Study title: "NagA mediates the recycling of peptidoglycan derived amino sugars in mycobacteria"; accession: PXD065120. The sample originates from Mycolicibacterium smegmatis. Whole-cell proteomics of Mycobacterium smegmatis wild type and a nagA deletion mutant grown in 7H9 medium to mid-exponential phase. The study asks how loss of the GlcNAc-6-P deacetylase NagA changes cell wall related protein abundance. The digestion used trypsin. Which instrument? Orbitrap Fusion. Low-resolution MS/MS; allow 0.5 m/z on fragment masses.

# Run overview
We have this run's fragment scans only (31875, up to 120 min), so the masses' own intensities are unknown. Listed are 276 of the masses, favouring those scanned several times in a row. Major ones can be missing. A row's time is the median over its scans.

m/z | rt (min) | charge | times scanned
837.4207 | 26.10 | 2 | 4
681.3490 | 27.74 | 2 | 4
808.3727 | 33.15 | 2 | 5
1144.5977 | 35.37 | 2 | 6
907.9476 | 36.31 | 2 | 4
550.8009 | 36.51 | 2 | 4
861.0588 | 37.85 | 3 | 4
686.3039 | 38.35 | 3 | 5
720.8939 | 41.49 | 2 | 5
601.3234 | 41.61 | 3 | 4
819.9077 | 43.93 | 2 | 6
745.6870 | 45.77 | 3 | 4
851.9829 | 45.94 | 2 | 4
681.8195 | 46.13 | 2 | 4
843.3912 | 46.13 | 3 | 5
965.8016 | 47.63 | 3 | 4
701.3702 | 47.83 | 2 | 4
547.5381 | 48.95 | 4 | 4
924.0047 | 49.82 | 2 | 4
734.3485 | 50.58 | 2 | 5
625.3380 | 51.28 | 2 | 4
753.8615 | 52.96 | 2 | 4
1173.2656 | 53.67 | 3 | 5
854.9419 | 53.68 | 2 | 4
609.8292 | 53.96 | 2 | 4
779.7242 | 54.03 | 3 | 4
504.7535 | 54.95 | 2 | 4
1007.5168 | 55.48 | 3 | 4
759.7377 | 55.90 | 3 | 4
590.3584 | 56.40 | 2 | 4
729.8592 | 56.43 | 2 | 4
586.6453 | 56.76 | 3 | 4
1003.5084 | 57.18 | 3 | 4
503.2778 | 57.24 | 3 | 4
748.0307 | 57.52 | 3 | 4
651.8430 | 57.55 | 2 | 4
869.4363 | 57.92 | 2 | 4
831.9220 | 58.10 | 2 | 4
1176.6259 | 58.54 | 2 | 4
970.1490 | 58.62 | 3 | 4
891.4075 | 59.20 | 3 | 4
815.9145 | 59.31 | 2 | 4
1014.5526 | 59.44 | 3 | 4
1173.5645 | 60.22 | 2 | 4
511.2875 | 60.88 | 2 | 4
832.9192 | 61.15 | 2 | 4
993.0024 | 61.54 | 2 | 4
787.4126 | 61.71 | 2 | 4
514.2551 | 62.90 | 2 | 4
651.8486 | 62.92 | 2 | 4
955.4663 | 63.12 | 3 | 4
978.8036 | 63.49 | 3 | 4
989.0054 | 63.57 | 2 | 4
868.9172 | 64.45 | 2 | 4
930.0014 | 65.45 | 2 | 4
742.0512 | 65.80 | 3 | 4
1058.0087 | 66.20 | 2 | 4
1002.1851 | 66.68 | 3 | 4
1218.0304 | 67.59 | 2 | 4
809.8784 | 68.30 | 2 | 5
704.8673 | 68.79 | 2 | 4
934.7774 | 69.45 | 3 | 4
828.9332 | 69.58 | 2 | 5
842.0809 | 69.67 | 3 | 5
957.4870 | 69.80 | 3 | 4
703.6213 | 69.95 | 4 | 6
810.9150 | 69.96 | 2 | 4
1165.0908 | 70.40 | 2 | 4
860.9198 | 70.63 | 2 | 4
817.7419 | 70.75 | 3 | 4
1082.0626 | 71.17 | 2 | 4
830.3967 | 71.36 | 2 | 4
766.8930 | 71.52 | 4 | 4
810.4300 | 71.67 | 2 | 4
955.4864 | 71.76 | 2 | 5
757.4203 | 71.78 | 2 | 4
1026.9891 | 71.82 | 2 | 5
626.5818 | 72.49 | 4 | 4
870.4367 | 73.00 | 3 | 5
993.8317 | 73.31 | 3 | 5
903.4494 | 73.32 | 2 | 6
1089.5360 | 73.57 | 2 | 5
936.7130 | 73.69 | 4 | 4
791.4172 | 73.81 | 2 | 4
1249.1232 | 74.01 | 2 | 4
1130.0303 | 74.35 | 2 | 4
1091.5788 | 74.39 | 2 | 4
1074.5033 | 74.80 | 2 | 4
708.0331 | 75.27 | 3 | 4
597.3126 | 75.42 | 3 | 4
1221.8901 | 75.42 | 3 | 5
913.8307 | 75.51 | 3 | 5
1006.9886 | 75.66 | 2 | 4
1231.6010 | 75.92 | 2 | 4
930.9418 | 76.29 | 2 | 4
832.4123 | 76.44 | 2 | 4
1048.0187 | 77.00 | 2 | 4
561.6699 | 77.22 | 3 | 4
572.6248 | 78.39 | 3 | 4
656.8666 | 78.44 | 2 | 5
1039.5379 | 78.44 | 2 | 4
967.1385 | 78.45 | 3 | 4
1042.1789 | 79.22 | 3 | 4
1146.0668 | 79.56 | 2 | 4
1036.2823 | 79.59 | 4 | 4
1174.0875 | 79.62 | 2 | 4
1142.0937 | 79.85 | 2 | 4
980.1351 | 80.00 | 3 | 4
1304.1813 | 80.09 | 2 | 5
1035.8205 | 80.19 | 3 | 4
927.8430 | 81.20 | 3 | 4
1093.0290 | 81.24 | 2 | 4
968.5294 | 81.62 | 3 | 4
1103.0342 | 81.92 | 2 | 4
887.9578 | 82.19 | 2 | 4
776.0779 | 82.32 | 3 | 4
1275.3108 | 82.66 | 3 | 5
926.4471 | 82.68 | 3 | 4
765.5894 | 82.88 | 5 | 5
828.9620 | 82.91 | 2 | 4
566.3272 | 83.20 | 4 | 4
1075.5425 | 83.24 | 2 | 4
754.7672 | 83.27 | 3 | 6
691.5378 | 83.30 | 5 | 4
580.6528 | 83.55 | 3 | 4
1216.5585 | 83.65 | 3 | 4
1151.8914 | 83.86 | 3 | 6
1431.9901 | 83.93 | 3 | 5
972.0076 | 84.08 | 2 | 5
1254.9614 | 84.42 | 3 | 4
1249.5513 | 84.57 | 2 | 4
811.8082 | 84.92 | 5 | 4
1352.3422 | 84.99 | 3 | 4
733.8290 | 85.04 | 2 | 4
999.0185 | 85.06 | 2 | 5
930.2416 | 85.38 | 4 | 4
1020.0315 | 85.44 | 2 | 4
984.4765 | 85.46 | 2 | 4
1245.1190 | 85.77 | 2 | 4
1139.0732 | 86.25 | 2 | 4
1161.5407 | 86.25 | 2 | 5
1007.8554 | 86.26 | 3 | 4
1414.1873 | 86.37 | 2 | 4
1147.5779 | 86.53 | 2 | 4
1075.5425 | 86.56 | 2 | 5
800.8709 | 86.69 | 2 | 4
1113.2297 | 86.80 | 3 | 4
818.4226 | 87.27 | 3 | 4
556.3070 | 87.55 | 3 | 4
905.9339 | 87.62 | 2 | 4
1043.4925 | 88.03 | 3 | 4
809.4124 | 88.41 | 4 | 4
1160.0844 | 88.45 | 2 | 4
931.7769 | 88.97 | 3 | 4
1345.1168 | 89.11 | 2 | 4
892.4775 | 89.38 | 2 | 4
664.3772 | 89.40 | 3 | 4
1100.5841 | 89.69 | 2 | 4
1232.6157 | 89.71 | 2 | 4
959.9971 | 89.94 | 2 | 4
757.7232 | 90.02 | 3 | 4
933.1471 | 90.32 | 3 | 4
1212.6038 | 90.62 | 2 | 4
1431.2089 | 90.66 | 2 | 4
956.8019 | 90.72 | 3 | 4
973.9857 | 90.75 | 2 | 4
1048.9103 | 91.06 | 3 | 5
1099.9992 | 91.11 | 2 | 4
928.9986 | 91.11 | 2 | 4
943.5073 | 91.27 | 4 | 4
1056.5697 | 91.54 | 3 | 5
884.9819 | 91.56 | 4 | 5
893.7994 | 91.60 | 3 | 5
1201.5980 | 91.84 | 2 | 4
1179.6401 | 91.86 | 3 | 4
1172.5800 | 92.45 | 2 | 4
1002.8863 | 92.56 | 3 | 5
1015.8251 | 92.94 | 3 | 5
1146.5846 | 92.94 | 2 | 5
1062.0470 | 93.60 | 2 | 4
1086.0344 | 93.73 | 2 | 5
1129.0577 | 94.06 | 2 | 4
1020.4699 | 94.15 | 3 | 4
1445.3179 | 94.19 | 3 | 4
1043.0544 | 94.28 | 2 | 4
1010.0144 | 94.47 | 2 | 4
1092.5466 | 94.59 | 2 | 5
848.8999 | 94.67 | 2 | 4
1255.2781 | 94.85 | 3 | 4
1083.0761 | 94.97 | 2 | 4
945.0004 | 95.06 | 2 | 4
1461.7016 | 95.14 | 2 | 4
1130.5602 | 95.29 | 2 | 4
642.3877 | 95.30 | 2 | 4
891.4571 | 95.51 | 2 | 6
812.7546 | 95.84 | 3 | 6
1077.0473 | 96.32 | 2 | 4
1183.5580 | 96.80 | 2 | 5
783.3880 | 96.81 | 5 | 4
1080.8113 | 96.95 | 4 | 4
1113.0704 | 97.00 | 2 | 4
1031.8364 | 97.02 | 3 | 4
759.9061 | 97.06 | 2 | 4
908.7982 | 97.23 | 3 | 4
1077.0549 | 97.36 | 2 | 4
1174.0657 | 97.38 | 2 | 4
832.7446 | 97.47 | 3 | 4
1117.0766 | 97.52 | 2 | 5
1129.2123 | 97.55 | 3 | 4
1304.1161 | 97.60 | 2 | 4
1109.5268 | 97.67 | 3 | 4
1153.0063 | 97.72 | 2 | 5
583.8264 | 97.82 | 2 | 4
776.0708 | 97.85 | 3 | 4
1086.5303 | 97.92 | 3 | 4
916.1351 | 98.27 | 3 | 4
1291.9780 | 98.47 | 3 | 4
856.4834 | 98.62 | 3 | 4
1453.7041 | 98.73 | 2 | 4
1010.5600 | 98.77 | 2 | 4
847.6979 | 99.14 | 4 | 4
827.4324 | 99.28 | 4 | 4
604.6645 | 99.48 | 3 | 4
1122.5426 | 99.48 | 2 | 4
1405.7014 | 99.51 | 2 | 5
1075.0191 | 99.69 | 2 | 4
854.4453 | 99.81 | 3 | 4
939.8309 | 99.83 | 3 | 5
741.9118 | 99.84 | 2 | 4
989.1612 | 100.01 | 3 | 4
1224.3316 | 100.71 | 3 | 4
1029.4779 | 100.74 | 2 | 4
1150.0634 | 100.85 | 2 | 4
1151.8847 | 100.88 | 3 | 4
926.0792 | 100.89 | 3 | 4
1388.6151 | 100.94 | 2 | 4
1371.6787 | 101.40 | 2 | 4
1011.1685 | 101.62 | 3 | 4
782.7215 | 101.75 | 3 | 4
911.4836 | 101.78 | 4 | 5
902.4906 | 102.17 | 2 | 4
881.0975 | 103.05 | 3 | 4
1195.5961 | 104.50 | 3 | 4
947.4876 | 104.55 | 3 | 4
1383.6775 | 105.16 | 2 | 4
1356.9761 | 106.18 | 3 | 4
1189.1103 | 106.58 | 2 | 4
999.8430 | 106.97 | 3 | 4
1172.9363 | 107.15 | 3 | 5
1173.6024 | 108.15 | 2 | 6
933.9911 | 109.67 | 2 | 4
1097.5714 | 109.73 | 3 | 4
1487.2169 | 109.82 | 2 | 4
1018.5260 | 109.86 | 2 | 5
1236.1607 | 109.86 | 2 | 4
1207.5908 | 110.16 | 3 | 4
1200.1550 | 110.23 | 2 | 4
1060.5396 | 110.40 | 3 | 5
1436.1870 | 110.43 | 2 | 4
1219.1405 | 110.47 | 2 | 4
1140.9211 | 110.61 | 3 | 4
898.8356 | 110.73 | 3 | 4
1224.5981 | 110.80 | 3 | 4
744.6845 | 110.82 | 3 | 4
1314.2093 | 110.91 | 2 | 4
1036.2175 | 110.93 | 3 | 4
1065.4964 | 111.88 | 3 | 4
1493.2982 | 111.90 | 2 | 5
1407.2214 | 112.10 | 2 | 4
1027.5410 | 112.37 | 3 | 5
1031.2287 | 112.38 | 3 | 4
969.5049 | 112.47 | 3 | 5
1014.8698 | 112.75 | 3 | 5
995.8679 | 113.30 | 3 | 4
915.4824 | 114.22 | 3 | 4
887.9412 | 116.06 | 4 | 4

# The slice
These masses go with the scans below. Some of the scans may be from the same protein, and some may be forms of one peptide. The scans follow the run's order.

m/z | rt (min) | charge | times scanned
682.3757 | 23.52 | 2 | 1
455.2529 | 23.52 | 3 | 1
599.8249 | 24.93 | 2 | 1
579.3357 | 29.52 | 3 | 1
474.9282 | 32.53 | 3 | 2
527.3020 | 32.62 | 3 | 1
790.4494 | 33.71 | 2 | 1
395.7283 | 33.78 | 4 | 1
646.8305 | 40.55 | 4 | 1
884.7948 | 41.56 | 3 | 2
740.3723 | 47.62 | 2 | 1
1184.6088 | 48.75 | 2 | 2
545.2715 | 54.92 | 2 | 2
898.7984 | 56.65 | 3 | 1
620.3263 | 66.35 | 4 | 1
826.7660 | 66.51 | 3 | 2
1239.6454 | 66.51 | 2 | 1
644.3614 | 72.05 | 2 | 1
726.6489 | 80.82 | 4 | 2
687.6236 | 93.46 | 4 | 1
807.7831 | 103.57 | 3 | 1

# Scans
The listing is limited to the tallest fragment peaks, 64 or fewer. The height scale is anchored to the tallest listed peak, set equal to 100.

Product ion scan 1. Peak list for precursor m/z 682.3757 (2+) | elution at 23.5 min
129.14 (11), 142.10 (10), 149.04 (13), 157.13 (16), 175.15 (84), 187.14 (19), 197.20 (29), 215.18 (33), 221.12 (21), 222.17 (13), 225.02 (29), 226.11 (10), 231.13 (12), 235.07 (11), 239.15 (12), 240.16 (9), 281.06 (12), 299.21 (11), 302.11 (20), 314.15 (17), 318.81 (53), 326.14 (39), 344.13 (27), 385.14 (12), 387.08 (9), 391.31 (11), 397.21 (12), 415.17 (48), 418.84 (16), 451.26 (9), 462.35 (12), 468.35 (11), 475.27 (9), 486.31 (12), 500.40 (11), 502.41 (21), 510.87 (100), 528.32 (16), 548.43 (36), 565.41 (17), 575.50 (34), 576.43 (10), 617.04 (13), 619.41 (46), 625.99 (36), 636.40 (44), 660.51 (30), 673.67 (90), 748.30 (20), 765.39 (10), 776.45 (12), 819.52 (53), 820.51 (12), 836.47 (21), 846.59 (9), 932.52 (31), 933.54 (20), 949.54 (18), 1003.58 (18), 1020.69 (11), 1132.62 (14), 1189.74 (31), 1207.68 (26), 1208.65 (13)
Possible peptides:
  LTEALAEAPHRR, 99%
Protein: Propionyl-CoA carboxylase beta chain (MSMEG_4329, A0R0B6)
Assigned peaks:
y(9)(2+) 510.87
precursor-H2O(2+) 673.67
y(1) 175.15
b(4) 415.17
y(5)-NH3 619.41
y(5) 636.40
b(3)-H2O 326.14
y(11)(2+) 625.99
y(10)(2+) 575.50
b(2) 215.18
b(11) 1189.74
y(8)-NH3 932.52
b(2)-H2O 197.20
b(3) 344.13
y(7) 836.47
y(8)-NH3 M+1 933.54
a(2) 187.14
y(9)-NH3 1003.58
y(8) 949.54
y(4) 565.41
y(1)-H2O 157.13
b(5) 528.32
y(7)(2+) 418.84
y(10)-NH3 1132.62
b(4)-H2O 397.21
y(9) 1020.69
y(3) 468.35
a(5) 500.40
y(6) 765.39
y(8)(2+) 475.27
y(3)-NH3 451.26

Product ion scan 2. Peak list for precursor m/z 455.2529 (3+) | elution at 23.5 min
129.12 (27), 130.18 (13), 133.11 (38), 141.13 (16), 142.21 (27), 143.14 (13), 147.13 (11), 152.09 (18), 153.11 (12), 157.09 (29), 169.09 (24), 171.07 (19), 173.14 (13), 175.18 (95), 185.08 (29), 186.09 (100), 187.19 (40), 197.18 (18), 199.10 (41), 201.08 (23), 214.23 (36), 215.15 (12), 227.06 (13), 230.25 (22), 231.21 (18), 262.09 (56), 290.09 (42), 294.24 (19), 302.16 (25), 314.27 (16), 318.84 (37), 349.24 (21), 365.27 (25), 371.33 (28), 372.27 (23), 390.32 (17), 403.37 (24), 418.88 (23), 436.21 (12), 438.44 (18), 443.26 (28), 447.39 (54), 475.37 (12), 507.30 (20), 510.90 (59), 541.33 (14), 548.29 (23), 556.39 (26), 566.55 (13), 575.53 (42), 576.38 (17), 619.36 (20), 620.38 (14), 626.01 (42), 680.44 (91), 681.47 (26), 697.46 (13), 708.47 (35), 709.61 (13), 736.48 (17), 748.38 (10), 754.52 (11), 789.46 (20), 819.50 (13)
Same neutral mass as scan 1, at another charge and at about the same time. Shared peaks include scan 1's y(1), y(7)(2+), y(8)(2+), y(9)(2+), y(10)(2+) and y(11)(2+).
Possible peptides:
  LTEALAEAPHRR, 99%
Protein: Propionyl-CoA carboxylase beta chain (MSMEG_4329, A0R0B6)
Assigned peaks:
y(1) 175.18
y(9)(2+) 510.90
y(10)(2+) 575.53
y(11)(2+) 626.01
y(5)(2+) 318.84
y(4)-NH3 548.29
y(7)(2+) 418.88
y(5)-NH3 619.36
b(2)-H2O 197.18
y(8)(2+) 475.37

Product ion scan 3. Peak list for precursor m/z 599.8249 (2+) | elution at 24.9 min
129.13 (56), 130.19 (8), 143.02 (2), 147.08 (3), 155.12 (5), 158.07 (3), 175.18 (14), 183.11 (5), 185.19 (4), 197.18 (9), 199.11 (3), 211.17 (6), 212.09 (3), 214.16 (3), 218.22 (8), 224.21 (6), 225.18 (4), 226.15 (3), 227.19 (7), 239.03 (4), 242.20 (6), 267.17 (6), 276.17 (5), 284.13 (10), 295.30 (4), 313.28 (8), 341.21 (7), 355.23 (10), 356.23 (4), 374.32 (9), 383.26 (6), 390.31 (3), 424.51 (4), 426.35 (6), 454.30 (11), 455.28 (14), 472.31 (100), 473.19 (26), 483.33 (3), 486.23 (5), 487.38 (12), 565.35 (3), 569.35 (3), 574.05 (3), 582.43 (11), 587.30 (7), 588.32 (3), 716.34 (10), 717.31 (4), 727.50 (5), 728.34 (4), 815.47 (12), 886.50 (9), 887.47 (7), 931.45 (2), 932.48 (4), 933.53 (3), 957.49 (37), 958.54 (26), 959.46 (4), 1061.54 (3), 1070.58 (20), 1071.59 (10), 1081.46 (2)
Possible peptides:
  KLAAVEDPAER, 99%
Protein: Propionyl-CoA carboxylase beta chain (MSMEG_4329, A0R0B6)
Assigned peaks:
y(4) 472.31
y(9) 957.49
y(9) M+1 958.54
y(4) M+1 473.19
y(10) 1070.58
y(4)-NH3 455.28
y(1) 175.18
y(7) 815.47
y(4)-H2O 454.30
y(6) 716.34
y(10) M+1 1071.59
y(8) 886.50
b(3) 313.28
y(5) 587.30
b(2) 242.20
b(2)-H2O 224.21
b(7) 727.50
b(3)-H2O 295.30
y(6) M+1 717.31
y(5) M+1 588.32
y(5)-H2O 569.35
b(5) 483.33
a(2) 214.16
y(1)-NH3 158.07

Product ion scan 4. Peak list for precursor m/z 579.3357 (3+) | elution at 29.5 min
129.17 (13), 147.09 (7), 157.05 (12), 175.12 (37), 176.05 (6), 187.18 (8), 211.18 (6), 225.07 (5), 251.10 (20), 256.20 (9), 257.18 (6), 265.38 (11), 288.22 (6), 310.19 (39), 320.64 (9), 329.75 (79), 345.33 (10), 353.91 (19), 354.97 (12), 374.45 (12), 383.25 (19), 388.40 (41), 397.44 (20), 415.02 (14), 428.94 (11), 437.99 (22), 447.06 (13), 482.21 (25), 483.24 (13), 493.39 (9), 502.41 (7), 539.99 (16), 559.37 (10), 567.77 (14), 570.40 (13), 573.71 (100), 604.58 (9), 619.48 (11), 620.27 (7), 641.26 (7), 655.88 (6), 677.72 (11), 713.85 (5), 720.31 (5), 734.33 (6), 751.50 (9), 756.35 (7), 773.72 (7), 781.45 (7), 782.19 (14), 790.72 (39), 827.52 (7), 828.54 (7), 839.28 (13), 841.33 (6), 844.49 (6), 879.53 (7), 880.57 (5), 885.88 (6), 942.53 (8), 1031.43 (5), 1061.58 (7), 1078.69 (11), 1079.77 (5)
Possible peptides:
  RLIVHSSVADEVVRR, 99%
Protein: aldehyde dehydrogenase (NAD(+)) (pcd, I7G4T8)
Assigned peaks:
precursor-H2O(3+) 573.71
y(5)(2+) 329.75
b(7)-H2O(2+) 388.40
y(14)(2+) 790.72
b(5)(2+) 310.19
y(1) 175.12
b(4) or b(9)(2+) 482.21
b(8)-H2O(2+) 437.99
b(7)(2+) 397.44
b(3) 383.25
b(6)(2+) 353.91
b(10)(2+) 539.99
a(1) 129.17
b(8)(2+) 447.06
y(1)-H2O 157.05
b(10) 1078.69
y(4)(2+) or b(7)(3+) 265.38
b(5) 619.48
y(12)(2+) 677.72
y(10)(2+) 559.37
b(11)(2+) 604.58
y(7)-NH3 827.52
b(10)-NH3 1061.58
y(6)-NH3 756.35
y(7) 844.49
b(10) M+1 1079.77

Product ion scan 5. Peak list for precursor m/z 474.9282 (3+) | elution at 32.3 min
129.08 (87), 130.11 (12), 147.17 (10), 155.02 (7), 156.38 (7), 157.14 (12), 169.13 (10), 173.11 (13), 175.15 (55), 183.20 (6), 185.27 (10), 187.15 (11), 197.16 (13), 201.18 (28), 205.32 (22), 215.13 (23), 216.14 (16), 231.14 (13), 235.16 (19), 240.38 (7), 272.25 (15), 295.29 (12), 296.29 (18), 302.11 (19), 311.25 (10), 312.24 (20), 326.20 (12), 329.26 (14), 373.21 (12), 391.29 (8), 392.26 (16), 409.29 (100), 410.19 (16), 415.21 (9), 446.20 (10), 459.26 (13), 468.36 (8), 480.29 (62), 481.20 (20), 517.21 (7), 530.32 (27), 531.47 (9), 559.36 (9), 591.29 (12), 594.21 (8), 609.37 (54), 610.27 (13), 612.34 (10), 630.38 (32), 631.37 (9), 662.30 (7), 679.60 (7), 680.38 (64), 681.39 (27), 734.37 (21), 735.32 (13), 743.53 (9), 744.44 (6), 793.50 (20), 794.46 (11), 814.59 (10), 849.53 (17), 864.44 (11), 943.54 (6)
Possible peptides:
  SKLTEALAEAPHR, 99%
Protein: Propionyl-CoA carboxylase beta chain (MSMEG_4329, A0R0B6)
Assigned peaks:
y(3) 409.29
y(6) 680.38
y(4) 480.29
y(1) 175.15
y(5) 609.37
b(6) 630.38
y(6) M+1 681.39
y(3)(2+) 205.32
y(2) 312.24
y(4) M+1 481.20
y(7) 793.50
y(3)-NH3 392.26
y(3) M+1 410.19
b(3) 329.26
y(5) M+1 610.27
y(5)-H2O 591.29
y(7) M+1 794.46
y(8) 864.44
b(3)-H2O 311.25
b(8) 814.59
b(6)-H2O 612.34
b(6) M+1 631.37
b(5) 559.36
b(7) 743.53
y(3)-H2O 391.29
y(6)-H2O 662.30
b(9) 943.54

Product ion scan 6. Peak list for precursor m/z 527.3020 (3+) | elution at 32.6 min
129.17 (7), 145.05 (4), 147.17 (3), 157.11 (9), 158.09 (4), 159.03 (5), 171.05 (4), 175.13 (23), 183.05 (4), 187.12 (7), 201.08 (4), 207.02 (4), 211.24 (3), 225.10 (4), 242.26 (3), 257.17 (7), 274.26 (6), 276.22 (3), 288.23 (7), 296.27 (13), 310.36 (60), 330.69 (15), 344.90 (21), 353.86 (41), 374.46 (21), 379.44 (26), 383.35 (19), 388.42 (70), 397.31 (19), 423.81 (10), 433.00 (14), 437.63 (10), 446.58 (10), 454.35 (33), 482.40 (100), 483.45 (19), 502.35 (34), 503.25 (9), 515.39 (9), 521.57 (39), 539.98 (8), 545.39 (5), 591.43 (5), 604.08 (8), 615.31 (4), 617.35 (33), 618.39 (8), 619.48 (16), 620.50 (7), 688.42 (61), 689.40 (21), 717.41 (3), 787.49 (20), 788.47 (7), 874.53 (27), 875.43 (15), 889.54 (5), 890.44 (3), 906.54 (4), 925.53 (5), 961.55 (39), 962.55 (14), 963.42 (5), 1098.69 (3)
Relative to scan 4, the neutral mass is about 156.10 Da lighter. Shared peaks include scan 4's b(3), b(5), b(5)(2+), b(6)(2+), b(7)(2+), b(8)(2+), b(10)(2+) and y(1). Moved by the same mass: that scan's y(7) to 688.42 (y(6) here).
Possible peptides:
  RLIVHSSVADEVVR, 99%
Protein: aldehyde dehydrogenase (NAD(+)) (pcd, I7G4T8)
Assigned peaks:
b(4) or b(9)(2+) 482.40
b(7)-H2O(2+) 388.42
y(6) 688.42
b(5)(2+) 310.36
b(6)(2+) 353.86
precursor-H2O(3+) 521.57
y(9) 961.55
y(4) 502.35
y(5) 617.35
y(8) 874.53
y(1) 175.13
y(6) M+1 689.40
y(6)(2+) or b(6)-H2O(2+) 344.90
y(7) 787.49
b(3) 383.35
b(7)(2+) 397.31
b(5) 619.48
y(8) M+1 875.43
y(9) M+1 962.55
b(8)(2+) 446.58
y(1)-H2O 157.11
y(4) M+1 503.25
b(10)(2+) 539.98
y(5) M+1 618.39
y(7) M+1 788.47
b(5) M+1 620.50
y(2)-NH3 257.17
a(1) 129.17
y(2) 274.26
a(2) 242.26
y(10) 1098.69

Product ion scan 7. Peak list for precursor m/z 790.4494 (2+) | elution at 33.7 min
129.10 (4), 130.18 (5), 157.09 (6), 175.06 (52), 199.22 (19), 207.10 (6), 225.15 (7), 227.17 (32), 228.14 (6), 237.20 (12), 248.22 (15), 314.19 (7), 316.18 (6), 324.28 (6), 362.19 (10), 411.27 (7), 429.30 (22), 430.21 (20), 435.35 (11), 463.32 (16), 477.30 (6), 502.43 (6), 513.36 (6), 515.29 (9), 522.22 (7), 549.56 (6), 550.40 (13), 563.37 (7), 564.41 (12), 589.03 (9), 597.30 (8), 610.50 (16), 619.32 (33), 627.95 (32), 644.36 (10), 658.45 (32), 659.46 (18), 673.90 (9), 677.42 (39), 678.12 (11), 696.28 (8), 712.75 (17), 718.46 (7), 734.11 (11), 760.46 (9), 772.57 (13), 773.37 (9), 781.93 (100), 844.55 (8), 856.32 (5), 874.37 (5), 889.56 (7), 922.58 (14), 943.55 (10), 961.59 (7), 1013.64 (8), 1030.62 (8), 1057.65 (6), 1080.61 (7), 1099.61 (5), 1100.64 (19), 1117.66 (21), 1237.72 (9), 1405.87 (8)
Against scan 4, the neutral mass is about 156.10 Da lighter. Recurring here: that scan's y(1), y(7) and y(12)(2+). Shifted by that mass: that scan's b(3) to 227.17 (b(2) here), b(5) to 463.32 (b(4) here), b(10) to 922.58 (b(9) here).
Possible peptides:
  LIVHSSVADEVVRR, 99%
Protein: aldehyde dehydrogenase (NAD(+)) (pcd, I7G4T8)
Assigned peaks:
precursor-H2O(2+) 781.93
y(1) 175.06
y(12)(2+) 677.42
b(6)-H2O 619.32
y(11)(2+) 627.95
b(2) 227.17
y(5) 658.45
y(10) 1117.66
y(10)-NH3 1100.64
a(2) 199.22
b(4) 463.32
b(9) 922.58
b(5) 550.40
y(13)(2+) 734.11
a(4) 435.35
y(8) 943.55
y(11)-NH3 1237.72
y(7) 844.55
y(9)-NH3 1013.64
b(13) 1405.87
y(9) 1030.62
a(5) 522.22
b(7)-H2O 718.46
y(2)-NH3 314.19
y(1)-H2O 157.09
y(10)-H2O 1099.61

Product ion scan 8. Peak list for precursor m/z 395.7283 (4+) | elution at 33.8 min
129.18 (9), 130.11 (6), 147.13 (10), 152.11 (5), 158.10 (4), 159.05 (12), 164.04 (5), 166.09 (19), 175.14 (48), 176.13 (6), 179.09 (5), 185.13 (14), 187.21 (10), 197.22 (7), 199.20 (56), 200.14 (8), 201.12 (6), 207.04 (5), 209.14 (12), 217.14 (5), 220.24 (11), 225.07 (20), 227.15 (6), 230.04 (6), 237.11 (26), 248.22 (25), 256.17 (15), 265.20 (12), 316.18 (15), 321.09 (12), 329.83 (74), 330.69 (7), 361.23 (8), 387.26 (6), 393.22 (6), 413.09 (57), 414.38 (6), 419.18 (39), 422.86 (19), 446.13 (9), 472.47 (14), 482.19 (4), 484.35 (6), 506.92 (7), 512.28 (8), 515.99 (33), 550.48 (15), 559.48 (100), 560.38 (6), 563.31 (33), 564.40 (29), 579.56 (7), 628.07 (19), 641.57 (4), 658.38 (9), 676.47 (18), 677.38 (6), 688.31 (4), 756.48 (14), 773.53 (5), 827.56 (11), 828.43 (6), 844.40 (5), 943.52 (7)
The same neutral mass as scan 7, at another charge and at about the same time. The peaks in common include that scan's b(2), y(1), y(5), y(7), y(8) and y(11)(2+).
Possible peptides:
  LIVHSSVADEVVRR, 99%
Protein: aldehyde dehydrogenase (NAD(+)) (pcd, I7G4T8)
Assigned peaks:
y(10)(2+) 559.48
y(5)(2+) 329.83
a(2) 199.20
y(1) 175.14
y(11)(3+) 419.18
y(9)(2+) 515.99
y(2)(2+) 166.09
y(7)(2+) 422.86
y(11)(2+) 628.07
b(5) or y(10)-H2O(2+) 550.48
y(6)-NH3 756.48
y(8)(2+) 472.47
y(4)(2+) 265.20
b(2)-H2O 209.14
y(5) 658.38
y(4)-NH3 512.28
y(8) 943.52
y(6)(2+) 387.26
b(2) 227.15
y(7) 844.40
y(6) 773.53
y(1)-NH3 158.10

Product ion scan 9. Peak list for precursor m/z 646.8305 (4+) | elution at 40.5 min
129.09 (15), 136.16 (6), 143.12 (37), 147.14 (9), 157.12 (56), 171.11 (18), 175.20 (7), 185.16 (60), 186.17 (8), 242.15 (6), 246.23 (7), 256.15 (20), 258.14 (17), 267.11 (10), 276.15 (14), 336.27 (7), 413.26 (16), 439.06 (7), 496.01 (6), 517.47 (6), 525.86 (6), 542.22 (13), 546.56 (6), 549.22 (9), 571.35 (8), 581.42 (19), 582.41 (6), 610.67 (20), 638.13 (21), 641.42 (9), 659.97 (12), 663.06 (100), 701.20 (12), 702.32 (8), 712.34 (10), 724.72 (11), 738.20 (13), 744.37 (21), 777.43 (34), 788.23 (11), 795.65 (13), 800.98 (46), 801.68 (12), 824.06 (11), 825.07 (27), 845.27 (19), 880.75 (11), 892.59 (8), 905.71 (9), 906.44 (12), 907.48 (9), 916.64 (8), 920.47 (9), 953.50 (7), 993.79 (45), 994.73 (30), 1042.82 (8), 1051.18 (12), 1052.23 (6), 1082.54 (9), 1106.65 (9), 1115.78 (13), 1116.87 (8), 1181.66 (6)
Possible peptides:
  LAAVEDPAEREALHEQLAVEHEK, 99%
Protein: Propionyl-CoA carboxylase beta chain (MSMEG_4329, A0R0B6)
Assigned peaks:
y(17)(3+) 663.06
b(2) 185.16
a(2) 157.12
y(21)(3+) 800.98
y(17)(2+) 993.79
y(20)(3+) 777.43
b(3) 256.15
y(14)(2+) 845.27
y(2)-H2O 258.14
y(3) or y(7)(2+) 413.26
y(1)-H2O 129.09
y(2) 276.15
y(4) 542.22
y(19)(2+) 1115.78
y(18)(3+) 701.20
y(18)(2+) 1051.18
b(20)(3+) 724.72
b(16)(2+) 880.75
y(6) 712.34
y(9) 1082.54
y(5) 641.42
y(1) 147.14
y(19)-H2O(2+) 1106.65
a(6) 571.35
y(8) 953.50
b(11) 1181.66

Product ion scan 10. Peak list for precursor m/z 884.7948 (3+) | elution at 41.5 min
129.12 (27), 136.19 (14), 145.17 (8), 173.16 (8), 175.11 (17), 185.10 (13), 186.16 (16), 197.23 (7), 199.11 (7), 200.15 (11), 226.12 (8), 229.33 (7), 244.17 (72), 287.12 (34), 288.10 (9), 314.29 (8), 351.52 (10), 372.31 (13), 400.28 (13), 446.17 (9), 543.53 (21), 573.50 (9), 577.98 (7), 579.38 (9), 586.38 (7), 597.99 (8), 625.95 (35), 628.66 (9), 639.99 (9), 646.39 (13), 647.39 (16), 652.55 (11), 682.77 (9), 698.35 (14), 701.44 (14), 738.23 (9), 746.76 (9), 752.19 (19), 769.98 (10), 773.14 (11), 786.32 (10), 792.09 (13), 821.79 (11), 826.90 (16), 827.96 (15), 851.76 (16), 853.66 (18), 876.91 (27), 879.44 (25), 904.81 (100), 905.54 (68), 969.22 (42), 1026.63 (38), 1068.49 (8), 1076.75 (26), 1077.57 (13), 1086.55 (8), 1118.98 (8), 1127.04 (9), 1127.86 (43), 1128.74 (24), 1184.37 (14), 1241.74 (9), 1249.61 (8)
Possible peptides:
  TANITTDKPQGAGAAGLPTADELRQR, 90%
Protein: aldehyde dehydrogenase (NAD(+)) (pcd, I7G4T8)
Assigned peaks:
y(18)(2+) 904.81
b(3) 287.12
y(21)(2+) 1076.75
y(9)(2+) 543.53
y(1) 175.11
b(25)(3+) 826.90
y(5) 701.44
y(19)(3+) 646.39
y(16)(2+) 792.09
b(4) 400.28
b(13)(2+) or y(11)(2+) 628.66
y(22)(2+) 1127.04
b(2) 173.16
a(2) 145.17

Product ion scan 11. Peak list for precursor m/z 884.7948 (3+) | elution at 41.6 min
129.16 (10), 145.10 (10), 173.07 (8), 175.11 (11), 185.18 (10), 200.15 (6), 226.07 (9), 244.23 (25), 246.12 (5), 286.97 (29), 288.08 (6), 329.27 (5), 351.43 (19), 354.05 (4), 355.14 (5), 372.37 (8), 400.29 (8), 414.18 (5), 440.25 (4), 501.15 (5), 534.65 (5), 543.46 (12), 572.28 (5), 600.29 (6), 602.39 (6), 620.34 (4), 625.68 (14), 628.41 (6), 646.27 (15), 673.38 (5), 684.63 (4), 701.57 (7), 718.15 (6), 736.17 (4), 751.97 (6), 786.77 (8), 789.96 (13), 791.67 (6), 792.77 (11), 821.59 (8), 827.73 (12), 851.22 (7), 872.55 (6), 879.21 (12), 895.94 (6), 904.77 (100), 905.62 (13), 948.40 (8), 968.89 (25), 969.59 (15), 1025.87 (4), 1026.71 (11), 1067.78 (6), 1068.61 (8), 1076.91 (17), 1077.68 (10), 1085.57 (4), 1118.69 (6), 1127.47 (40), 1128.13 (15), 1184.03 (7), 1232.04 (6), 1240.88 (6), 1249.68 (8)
Same precursor as scan 10 and at about the same time. Shared peaks include that scan's b(2), b(3), b(4), y(1), y(9)(2+), y(18)(2+), y(19)(3+) and y(21)(2+).
Possible peptides:
  TANITTDKPQGAGAAGLPTADELRQR, 99%
Protein: aldehyde dehydrogenase (NAD(+)) (pcd, I7G4T8)
Assigned peaks:
y(18)(2+) 904.77
b(11) or y(22)(2+) 1127.47
b(3) 286.97
y(19)(2+) 968.89
y(5)(2+) 351.43
y(21)(2+) 1076.91
y(19)(3+) 646.27
y(9)(2+) 543.46
y(24)(3+) 827.73
y(1) 175.11
a(2) 145.10
b(4) 400.29
b(2) 173.07
y(25)(3+) 851.22
y(24)(2+) 1240.88
b(6) 602.39
b(5) 501.15
y(4) 572.28
y(20)(2+) 1025.87
y(9) 1085.57

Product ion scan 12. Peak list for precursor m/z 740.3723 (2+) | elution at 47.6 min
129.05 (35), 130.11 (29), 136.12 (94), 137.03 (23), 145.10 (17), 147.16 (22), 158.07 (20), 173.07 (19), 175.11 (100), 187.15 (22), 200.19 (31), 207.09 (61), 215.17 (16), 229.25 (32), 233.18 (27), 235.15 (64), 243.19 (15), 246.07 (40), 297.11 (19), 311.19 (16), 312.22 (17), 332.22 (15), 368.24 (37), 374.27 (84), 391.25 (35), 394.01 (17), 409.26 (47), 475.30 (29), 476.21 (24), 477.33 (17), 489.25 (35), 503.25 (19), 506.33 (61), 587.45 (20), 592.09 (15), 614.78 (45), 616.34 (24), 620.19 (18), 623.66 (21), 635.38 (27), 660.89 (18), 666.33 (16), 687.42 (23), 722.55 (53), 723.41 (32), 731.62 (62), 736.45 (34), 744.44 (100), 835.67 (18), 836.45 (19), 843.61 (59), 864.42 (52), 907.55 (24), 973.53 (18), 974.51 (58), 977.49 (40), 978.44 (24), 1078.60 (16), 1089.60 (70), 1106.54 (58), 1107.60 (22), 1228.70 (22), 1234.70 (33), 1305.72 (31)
Possible peptides:
  AYRDMVGALEQAR, 99%
Protein: aldehyde dehydrogenase (NAD(+)) (pcd, I7G4T8)
Assigned peaks:
y(7) 744.44
y(1) 175.11
immonium Y 136.12
y(3) 374.27
y(10) 1089.60
b(2) 235.15
precursor-H2O(2+) 731.62
b(4) 506.33
a(2) 207.09
y(8) 843.61
y(9) 974.51
b(10) 1106.54
b(8) 864.42
y(2) 246.07
b(9) 977.49
b(4)-NH3 or b(9)(2+) 489.25
b(3) 391.25
b(6) 736.45
b(11) 1234.70
b(12) 1305.72
y(5) 616.34
b(9) M+1 978.44
y(6) 687.42
y(11)-NH3 1228.70
b(10) M+1 1107.60
y(11)(2+) 623.66
y(1)-NH3 158.07
a(8) 836.45
y(4) 503.25
b(5)-NH3 620.19
a(10) 1078.60

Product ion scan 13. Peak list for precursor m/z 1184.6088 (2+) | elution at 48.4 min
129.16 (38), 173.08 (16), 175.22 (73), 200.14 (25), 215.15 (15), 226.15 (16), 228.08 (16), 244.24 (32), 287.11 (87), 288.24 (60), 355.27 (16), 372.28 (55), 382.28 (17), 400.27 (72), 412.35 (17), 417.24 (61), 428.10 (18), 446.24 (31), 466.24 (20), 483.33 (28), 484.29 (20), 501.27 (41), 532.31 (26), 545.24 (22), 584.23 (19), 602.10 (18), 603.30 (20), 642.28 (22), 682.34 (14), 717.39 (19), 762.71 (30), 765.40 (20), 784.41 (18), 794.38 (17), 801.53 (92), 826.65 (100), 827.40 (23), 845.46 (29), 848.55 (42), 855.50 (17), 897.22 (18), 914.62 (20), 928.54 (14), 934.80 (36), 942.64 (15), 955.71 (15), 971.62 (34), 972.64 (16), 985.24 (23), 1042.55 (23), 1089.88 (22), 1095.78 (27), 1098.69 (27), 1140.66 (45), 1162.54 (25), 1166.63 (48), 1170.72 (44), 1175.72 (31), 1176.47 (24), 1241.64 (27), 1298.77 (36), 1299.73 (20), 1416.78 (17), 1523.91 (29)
Compared with scan 10, this peptide measures about 284.16 Da lighter. Recurring here: scan 10's b(2), b(3), b(4) and y(1). Shifted by that mass, divided by the ion's charge: scan 10's y(5) to 417.24 (y(3) here), y(18)(2+) to 762.71 (y(16)(2+) here), y(21)(2+) to 934.80 (y(19)(2+) here), y(22)(2+) to 985.24 (y(20)(2+) here).
Possible peptides:
  TANITTDKPQGAGAAGLPTADELR, 99%
Protein: aldehyde dehydrogenase (NAD(+)) (pcd, I7G4T8)
Assigned peaks:
y(17)(2+) 826.65
y(7) 801.53
b(3) 287.11
y(1) 175.22
b(4) 400.27
y(3) 417.24
a(4) 372.28
y(12) 1170.72
b(5) 501.27
y(19)(2+) 934.80
y(14) 1298.77
y(9) 971.62
precursor-H2O(2+) 1175.72
y(16)(2+) 762.71
y(16) 1523.91
b(8) 845.46
b(5)-H2O 483.33
y(22)(2+) 1098.69
y(13) 1241.64
y(4) 532.31
b(8)-H2O 827.40
y(20)(2+) 985.24
y(10) 1042.55
y(8) 914.62
y(5) 603.30
y(14) M+1 1299.73
b(6)-H2O 584.23
b(7) 717.39
y(7)-NH3 784.41
b(4)-H2O 382.28
b(2) 173.08
y(9) M+1 972.64
b(9) 942.64

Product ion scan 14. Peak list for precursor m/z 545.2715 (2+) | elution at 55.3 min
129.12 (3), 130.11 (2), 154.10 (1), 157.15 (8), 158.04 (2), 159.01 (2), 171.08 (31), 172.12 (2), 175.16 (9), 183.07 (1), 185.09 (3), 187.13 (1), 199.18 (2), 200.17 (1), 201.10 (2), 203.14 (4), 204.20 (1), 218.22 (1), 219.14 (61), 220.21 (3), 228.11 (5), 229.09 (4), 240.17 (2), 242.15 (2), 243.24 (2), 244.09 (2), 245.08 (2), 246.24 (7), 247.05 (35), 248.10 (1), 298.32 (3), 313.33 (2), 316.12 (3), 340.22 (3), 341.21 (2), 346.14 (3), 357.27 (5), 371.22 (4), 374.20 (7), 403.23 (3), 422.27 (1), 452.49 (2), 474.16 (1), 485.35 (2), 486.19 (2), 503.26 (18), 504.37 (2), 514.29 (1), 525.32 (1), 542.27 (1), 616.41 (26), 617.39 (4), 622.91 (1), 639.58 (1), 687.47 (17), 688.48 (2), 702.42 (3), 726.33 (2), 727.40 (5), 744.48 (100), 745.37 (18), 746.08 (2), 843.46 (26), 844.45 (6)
Against scan 12, the neutral mass is about 390.20 Da lighter. Recurring here: scan 12's y(1), y(2), y(3), y(4), y(5), y(6), y(7) and y(8). Moved by the same mass: scan 12's b(6) to 346.14 (b(3) here), b(11) to 844.45 (b(8) here).
Possible peptides:
  DMVGALEQAR, 99%
Protein: aldehyde dehydrogenase (NAD(+)) (pcd, I7G4T8)
Assigned peaks:
y(7) 744.48
a(2) 219.14
b(2) 247.05
y(8) 843.46
y(5) 616.41
y(7) M+1 745.37
y(4) 503.26
y(6) 687.47
y(1) 175.16
y(1)-H2O 157.15
y(3) 374.20
y(2) 246.24
b(8) 844.45
y(7)-NH3 727.40
y(2)-H2O 228.11
y(3)-NH3 357.27
y(5) M+1 617.39
b(3) 346.14
b(4) 403.23
y(4) M+1 504.37
y(6) M+1 688.48
y(4)-H2O 485.35

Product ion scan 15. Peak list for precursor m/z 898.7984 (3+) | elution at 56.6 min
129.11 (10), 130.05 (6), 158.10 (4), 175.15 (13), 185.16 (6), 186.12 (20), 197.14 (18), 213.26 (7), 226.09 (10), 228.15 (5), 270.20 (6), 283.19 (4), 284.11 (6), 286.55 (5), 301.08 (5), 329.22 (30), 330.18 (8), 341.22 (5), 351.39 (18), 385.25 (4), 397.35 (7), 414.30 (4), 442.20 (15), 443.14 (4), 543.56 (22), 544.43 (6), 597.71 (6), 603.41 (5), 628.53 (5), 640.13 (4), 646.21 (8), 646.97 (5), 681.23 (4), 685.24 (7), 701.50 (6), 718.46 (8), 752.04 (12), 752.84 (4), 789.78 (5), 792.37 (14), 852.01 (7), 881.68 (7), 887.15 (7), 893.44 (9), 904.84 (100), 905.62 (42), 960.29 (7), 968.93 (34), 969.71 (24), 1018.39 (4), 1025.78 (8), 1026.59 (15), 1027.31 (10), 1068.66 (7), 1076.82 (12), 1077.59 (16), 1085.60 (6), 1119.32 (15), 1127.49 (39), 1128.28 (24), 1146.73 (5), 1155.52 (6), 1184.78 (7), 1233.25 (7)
Against scan 10, this peptide measures about 42.01 Da heavier. The peaks in common include that scan's y(1), y(5), y(21)(2+) and y(22)(2+). Shifted by that mass: that scan's b(3) to 329.22, b(4) to 442.20.
Possible peptides:
  (ac)-TANITTDKPQGAGAAGLPTADELRQR, 99%
Protein: aldehyde dehydrogenase (NAD(+)) (pcd, I7G4T8)
Assigned peaks:
y(18)(2+) or b(19)(2+) 904.84
y(22)(2+) 1127.49
y(19)(2+) 968.93
b(3) 329.22
y(9)(2+) or b(5) 543.56
y(5)(2+) 351.39
b(2)-H2O 197.14
b(4) 442.20
y(16)(2+) or b(24)-H2O(3+) 792.37
y(1) 175.15
y(22)(3+) 752.04
y(21)(2+) 1076.82
y(5) 701.50
y(9) 1085.60
y(11)(2+) 628.53
b(4) M+1 443.14
y(1)-NH3 158.10
a(4) 414.30

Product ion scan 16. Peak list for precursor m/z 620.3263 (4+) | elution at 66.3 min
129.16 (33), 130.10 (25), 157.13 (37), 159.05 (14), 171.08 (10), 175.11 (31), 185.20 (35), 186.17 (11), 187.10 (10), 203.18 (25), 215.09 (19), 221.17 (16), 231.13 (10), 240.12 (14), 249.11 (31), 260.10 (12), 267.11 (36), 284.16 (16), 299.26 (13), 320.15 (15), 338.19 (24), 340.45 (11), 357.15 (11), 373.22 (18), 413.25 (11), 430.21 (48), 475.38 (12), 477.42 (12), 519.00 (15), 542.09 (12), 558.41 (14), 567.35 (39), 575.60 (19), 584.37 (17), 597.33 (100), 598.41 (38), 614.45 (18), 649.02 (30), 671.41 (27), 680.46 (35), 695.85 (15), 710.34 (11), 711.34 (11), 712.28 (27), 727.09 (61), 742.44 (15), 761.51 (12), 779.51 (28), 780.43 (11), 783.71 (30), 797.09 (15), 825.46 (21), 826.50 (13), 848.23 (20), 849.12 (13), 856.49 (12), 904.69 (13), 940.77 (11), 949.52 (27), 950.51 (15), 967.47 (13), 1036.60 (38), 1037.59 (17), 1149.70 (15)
Possible peptides:
  IAGGVDSAIEIGVVDEKIDPSHTR, 99%
Protein: Propionyl-CoA carboxylase beta chain (MSMEG_4329, A0R0B6)
Assigned peaks:
y(5) 597.33
y(13)(2+) 727.09
y(5) M+1 598.41
a(2) or y(1)-H2O 157.13
b(2) 185.20
y(1) 175.11
y(11)(2+) 649.02
y(14)(2+) 783.71
y(6) 712.28
b(8) 671.41
y(7) 825.46
y(15)(2+) 848.23
y(16)(2+) 904.69
b(4) or y(5)(2+) 299.26
y(7) M+1 826.50
y(8)(2+) 477.42
y(3) 413.25

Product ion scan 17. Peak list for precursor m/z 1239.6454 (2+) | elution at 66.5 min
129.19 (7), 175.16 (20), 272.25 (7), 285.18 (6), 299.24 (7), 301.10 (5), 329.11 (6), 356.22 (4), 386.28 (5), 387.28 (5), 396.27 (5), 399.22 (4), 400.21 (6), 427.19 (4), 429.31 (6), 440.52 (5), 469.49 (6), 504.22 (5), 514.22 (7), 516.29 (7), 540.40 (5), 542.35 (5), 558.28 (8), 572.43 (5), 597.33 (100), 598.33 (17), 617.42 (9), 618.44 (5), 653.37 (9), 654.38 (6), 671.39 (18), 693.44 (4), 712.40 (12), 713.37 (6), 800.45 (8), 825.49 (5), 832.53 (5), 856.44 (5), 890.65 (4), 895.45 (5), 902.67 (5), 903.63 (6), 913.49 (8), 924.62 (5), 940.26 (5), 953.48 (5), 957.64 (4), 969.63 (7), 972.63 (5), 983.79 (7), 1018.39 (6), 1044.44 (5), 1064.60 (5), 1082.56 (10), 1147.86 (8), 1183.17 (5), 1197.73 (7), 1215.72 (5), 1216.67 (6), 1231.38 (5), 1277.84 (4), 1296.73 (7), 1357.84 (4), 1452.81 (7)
Same neutral mass as scan 16, at another charge and at about the same time. Recurring here: scan 16's b(8), y(1), y(5), y(6) and y(7).
Possible peptides:
  IAGGVDSAIEIGVVDEKIDPSHTR, 99%
Protein: Propionyl-CoA carboxylase beta chain (MSMEG_4329, A0R0B6)
Assigned peaks:
y(5) 597.33
y(1) 175.16
b(8) 671.39
y(5) M+1 598.33
y(6) 712.40
y(9) 1082.56
b(8)-H2O 653.37
y(22)(2+) 1147.86
b(10) 913.49
y(10) 1197.73
y(11) 1296.73
y(13) 1452.81
b(4) 299.24
y(6) M+1 713.37
y(7) 825.49
y(23)(2+) 1183.17
y(3)-NH3 396.27
a(7) 572.43
y(8) 953.48
y(9)-H2O 1064.60

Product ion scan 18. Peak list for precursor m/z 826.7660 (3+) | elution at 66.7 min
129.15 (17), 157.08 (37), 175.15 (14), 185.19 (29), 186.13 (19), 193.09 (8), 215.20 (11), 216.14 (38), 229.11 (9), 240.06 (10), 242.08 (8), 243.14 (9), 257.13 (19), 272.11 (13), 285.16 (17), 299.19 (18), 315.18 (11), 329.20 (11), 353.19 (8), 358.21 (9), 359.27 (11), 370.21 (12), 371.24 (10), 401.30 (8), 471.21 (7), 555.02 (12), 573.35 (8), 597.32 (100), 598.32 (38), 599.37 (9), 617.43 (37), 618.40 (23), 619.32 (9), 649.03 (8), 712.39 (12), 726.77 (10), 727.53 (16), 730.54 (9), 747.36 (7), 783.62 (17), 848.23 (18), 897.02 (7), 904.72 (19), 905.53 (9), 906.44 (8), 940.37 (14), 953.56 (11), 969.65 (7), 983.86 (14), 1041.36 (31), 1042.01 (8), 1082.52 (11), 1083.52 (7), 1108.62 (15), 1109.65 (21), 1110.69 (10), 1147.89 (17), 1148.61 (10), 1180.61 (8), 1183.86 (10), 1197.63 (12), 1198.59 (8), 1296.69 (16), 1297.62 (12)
The same neutral mass as scan 16, in a different charge state and at about the same time. Recurring here: scan 16's b(2), y(1), y(5), y(6), y(11)(2+), y(14)(2+), y(15)(2+) and y(16)(2+).
Possible peptides:
  IAGGVDSAIEIGVVDEKIDPSHTR, 99%
Protein: Propionyl-CoA carboxylase beta chain (MSMEG_4329, A0R0B6)
Assigned peaks:
y(5) 597.32
y(5) M+1 598.32
a(2) or y(1)-H2O 157.08
y(19)(2+) 1041.36
b(2) 185.19
y(16)(2+) 904.72
y(15)(2+) 848.23
b(4) 299.19
y(14)(2+) 783.62
y(22)(2+) 1147.89
y(11) 1296.69
y(18)(2+) 983.86
y(17)(2+) 940.37
y(1) 175.15
y(11) M+1 1297.62
y(10) 1197.63
y(6) 712.39
y(9) 1082.52
y(8) 953.56
b(3) 242.08
y(11)(2+) 649.03
y(10) M+1 1198.59
y(10)-NH3 1180.61

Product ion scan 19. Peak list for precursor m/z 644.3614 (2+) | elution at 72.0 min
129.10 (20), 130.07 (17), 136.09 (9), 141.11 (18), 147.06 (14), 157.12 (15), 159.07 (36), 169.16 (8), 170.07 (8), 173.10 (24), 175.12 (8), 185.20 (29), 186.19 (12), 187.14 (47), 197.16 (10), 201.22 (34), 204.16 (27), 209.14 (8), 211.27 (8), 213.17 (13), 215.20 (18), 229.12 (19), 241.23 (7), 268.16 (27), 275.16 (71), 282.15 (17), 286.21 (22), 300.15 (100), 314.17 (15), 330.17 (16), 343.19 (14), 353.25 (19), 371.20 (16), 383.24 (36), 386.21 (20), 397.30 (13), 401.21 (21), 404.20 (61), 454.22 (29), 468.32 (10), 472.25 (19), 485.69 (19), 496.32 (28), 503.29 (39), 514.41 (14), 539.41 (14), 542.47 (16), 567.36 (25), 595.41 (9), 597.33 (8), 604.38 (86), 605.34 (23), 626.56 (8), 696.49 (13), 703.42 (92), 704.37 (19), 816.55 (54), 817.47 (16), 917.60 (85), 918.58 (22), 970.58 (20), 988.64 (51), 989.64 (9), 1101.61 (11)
Possible peptides:
  ADLATLVTVEAGK, 99%
Protein: aldehyde dehydrogenase (NAD(+)) (pcd, I7G4T8)
Assigned peaks:
b(3) 300.15
y(7) 703.42
y(6) 604.38
y(9) 917.60
y(3) 275.16
y(4) 404.20
y(8) 816.55
y(10) 988.64
b(2) 187.14
y(5) 503.29
a(2) 159.07
b(5)-H2O 454.22
y(2) 204.16
b(6)-H2O 567.36
y(6) M+1 605.34
y(9) M+1 918.58
y(4)-H2O 386.21
y(10)-H2O 970.58
y(1)-H2O 129.10
y(7) M+1 704.37
b(5) 472.25
b(4)-H2O 353.25
b(3)-H2O 282.15
b(4) 371.20
y(8) M+1 817.47
a(4) 343.19
y(1) 147.06
y(11) 1101.61
y(10) M+1 989.64
b(2)-H2O 169.16

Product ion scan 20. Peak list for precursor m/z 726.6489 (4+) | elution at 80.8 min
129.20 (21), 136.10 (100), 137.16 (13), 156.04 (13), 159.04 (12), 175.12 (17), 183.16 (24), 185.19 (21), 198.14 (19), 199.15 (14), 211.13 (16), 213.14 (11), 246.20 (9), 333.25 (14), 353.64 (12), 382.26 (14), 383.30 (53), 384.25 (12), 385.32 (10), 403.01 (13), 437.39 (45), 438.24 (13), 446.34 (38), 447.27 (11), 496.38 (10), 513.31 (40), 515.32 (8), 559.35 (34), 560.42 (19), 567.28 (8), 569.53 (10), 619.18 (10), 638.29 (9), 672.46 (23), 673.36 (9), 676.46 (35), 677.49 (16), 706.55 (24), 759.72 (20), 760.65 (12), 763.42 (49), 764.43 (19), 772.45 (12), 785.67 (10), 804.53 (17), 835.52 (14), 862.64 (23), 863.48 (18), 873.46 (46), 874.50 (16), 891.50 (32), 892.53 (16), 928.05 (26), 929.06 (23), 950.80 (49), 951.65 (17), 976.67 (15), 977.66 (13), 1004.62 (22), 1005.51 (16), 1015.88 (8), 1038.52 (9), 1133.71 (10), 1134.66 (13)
Possible peptides:
  RVVSAYQSLPIGDPSAEGTLVGPLIHAR, 99%
Protein: aldehyde dehydrogenase (NAD(+)) (pcd, I7G4T8)
Assigned peaks:
immonium Y 136.10
y(3) 383.30
y(7) 763.42
y(19)(2+) 950.80
b(8)-H2O 873.46
b(5) 513.31
b(8)(2+) 446.34
b(6) 676.46
b(8) 891.50
y(6) 706.55
y(8) 862.64
b(9) 1004.62
a(1) 129.20
y(15)(2+) 759.72
y(7) M+1 764.43
y(1) 175.12
b(7) 804.53
b(6) M+1 677.49
b(8) M+1 892.53
b(9) M+1 1005.51
a(9) 976.67
y(7)(2+) 382.26
b(7)(2+) 403.01
y(3) M+1 384.25
y(11) 1133.71
y(4) 496.38
y(2) 246.20

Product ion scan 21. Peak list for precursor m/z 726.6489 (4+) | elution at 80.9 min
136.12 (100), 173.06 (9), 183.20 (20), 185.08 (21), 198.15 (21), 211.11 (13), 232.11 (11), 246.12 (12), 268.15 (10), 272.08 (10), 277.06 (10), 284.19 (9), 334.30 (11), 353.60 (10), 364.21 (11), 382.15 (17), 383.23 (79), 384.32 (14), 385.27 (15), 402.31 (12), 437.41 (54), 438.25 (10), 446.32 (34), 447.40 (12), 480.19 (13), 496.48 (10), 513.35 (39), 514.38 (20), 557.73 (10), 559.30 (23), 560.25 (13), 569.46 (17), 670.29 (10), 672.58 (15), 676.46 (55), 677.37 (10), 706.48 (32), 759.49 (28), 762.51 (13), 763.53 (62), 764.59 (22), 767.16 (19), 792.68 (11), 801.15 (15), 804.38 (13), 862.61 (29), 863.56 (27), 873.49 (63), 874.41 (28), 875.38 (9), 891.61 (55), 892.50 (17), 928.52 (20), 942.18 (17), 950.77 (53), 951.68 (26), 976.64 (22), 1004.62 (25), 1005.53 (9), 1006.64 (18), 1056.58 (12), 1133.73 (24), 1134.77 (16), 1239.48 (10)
The same precursor as scan 20 and at about the same time. The peaks in common include that scan's y(2), y(3), y(6), y(7), y(8), y(11), y(15)(2+) and y(19)(2+).
Possible peptides:
  RVVSAYQSLPIGDPSAEGTLVGPLIHAR, 90%
Protein: aldehyde dehydrogenase (NAD(+)) (pcd, I7G4T8)
Assigned peaks:
immonium Y 136.12
y(3) 383.23
b(8)-H2O 873.49
y(7) 763.53
b(6) 676.46
b(8) 891.61
y(19)(2+) 950.77
b(5) 513.35
b(8)(2+) 446.32
y(6) 706.48
y(8) 862.61
y(15)(2+) 759.49
b(8)-H2O M+1 874.41
b(9) 1004.62
y(11) 1133.73
y(7) M+1 764.59
a(9) 976.64
b(8) M+1 892.50
y(11) M+1 1134.77
y(3) M+1 384.32
b(7) 804.38
y(2) 246.12
b(6) M+1 677.37
b(9) M+1 1005.53

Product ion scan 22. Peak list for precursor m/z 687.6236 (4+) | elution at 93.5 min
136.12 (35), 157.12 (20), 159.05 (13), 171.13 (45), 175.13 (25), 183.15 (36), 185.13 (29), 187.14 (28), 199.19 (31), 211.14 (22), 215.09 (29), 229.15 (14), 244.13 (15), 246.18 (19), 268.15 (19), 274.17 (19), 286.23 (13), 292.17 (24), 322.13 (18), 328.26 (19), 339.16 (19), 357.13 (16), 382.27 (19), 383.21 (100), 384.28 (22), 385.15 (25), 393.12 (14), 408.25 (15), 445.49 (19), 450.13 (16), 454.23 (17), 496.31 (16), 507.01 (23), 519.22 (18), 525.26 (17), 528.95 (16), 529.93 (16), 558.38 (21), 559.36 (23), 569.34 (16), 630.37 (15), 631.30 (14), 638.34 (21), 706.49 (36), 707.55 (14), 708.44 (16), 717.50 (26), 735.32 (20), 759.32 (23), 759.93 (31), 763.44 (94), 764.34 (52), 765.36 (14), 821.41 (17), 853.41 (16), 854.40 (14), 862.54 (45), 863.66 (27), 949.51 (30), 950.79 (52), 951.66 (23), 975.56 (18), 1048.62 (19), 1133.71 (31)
Compared with scan 20, this peptide measures about 156.10 Da lighter. Shared peaks include scan 20's y(4), y(6), y(7), y(7)(2+), y(8), y(11), y(15)(2+) and y(19)(2+). Shifted by that mass: that scan's b(5) to 357.13 (b(4) here), b(8) to 735.32 (b(7) here).
Possible peptides:
  VVSAYQSLPIGDPSAEGTLVGPLIHAR, 99%
Protein: aldehyde dehydrogenase (NAD(+)) (pcd, I7G4T8)
Assigned peaks:
y(3) 383.21
y(7) 763.44
y(7) M+1 764.34
y(19)(2+) 950.79
y(8) 862.54
a(2) 171.13
y(6) 706.49
immonium Y 136.12
y(11) 1133.71
b(2) 199.19
y(8) M+1 863.66
y(1) 175.13
y(15)(2+) 759.32
y(3) M+1 384.28
y(1)-H2O 157.12
b(7) 735.32
y(2) 246.18
y(7)(2+) 382.27
b(3)-H2O 268.15
y(9) 975.56
b(4) 357.13
y(4) 496.31
b(6)-H2O 630.37
y(2)-NH3 229.15
y(6) M+1 707.55
b(3) 286.23

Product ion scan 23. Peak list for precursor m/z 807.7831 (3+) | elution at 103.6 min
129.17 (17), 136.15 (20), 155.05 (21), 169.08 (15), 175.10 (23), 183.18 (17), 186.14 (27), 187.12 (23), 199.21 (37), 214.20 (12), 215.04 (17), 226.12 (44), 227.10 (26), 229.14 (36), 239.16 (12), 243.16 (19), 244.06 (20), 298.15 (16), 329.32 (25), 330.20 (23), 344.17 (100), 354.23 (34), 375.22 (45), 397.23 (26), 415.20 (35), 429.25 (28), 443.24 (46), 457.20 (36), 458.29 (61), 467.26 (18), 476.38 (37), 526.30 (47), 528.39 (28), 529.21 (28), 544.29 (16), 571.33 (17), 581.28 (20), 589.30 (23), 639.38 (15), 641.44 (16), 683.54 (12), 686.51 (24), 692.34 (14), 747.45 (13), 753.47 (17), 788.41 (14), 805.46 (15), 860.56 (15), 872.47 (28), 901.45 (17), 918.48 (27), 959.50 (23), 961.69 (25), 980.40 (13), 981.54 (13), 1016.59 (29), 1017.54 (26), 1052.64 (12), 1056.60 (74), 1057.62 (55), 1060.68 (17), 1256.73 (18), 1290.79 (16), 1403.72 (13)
Possible peptides:
  VLLELGGNNAAIVTPSADLDLAVR, 90%
Protein: aldehyde dehydrogenase (NAD(+)) (pcd, I7G4T8)
Assigned peaks:
y(6)(2+) 344.17
y(10) 1056.60
y(4) 458.29
y(10) M+1 1057.62
y(8) 872.47
y(19)-H2O(2+) 918.48
y(6) 686.51
y(9) 959.50
y(1) 175.10
y(12) 1256.73
a(3) 298.15
b(10) 981.54
y(15)-H2O(2+) 747.45
b(11) 1052.64
b(14)(2+) 683.54

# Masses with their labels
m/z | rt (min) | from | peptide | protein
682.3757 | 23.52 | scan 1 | LTEALAEAPHRR | Propionyl-CoA carboxylase beta chain (A0R0B6)
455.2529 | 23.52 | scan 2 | LTEALAEAPHRR | Propionyl-CoA carboxylase beta chain (A0R0B6)
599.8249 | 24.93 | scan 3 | KLAAVEDPAER | Propionyl-CoA carboxylase beta chain (A0R0B6)
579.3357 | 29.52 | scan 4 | RLIVHSSVADEVVRR | pcd
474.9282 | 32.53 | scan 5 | SKLTEALAEAPHR | Propionyl-CoA carboxylase beta chain (A0R0B6)
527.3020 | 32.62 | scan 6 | RLIVHSSVADEVVR | pcd
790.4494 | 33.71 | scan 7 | LIVHSSVADEVVRR | pcd
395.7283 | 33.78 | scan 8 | LIVHSSVADEVVRR | pcd
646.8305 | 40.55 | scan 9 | LAAVEDPAEREALHEQLAVEHEK | Propionyl-CoA carboxylase beta chain (A0R0B6)
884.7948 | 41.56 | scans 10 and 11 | TANITTDKPQGAGAAGLPTADELRQR | pcd
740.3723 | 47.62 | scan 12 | AYRDMVGALEQAR | pcd
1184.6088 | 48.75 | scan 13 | TANITTDKPQGAGAAGLPTADELR | pcd
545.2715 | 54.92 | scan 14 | DMVGALEQAR | pcd
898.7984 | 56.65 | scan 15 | (ac)-TANITTDKPQGAGAAGLPTADELRQR | pcd
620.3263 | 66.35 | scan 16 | IAGGVDSAIEIGVVDEKIDPSHTR | Propionyl-CoA carboxylase beta chain (A0R0B6)
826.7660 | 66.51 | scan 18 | IAGGVDSAIEIGVVDEKIDPSHTR | Propionyl-CoA carboxylase beta chain (A0R0B6)
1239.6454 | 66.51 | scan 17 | IAGGVDSAIEIGVVDEKIDPSHTR | Propionyl-CoA carboxylase beta chain (A0R0B6)
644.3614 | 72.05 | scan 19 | ADLATLVTVEAGK | pcd
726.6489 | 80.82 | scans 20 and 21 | RVVSAYQSLPIGDPSAEGTLVGPLIHAR | pcd
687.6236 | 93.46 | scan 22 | VVSAYQSLPIGDPSAEGTLVGPLIHAR | pcd
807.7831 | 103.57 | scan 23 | VLLELGGNNAAIVTPSADLDLAVR | pcd

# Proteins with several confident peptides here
- Scans 1, 2, 3, 5, 9, 16, 17 and 18: 5 peptides of Propionyl-CoA carboxylase beta chain (MSMEG_4329, A0R0B6). These scans cover residues 405-466 of its 474 residues.
- Scans 4, 6, 7, 8, 10, 11, 12, 13, 14, 15, 19, 20, 21, 22 and 23: 11 peptides of aldehyde dehydrogenase (NAD(+)) (pcd, I7G4T8). These scans cover residues 2-27, 112-124, 279-302 and 321-375 of its 527 residues.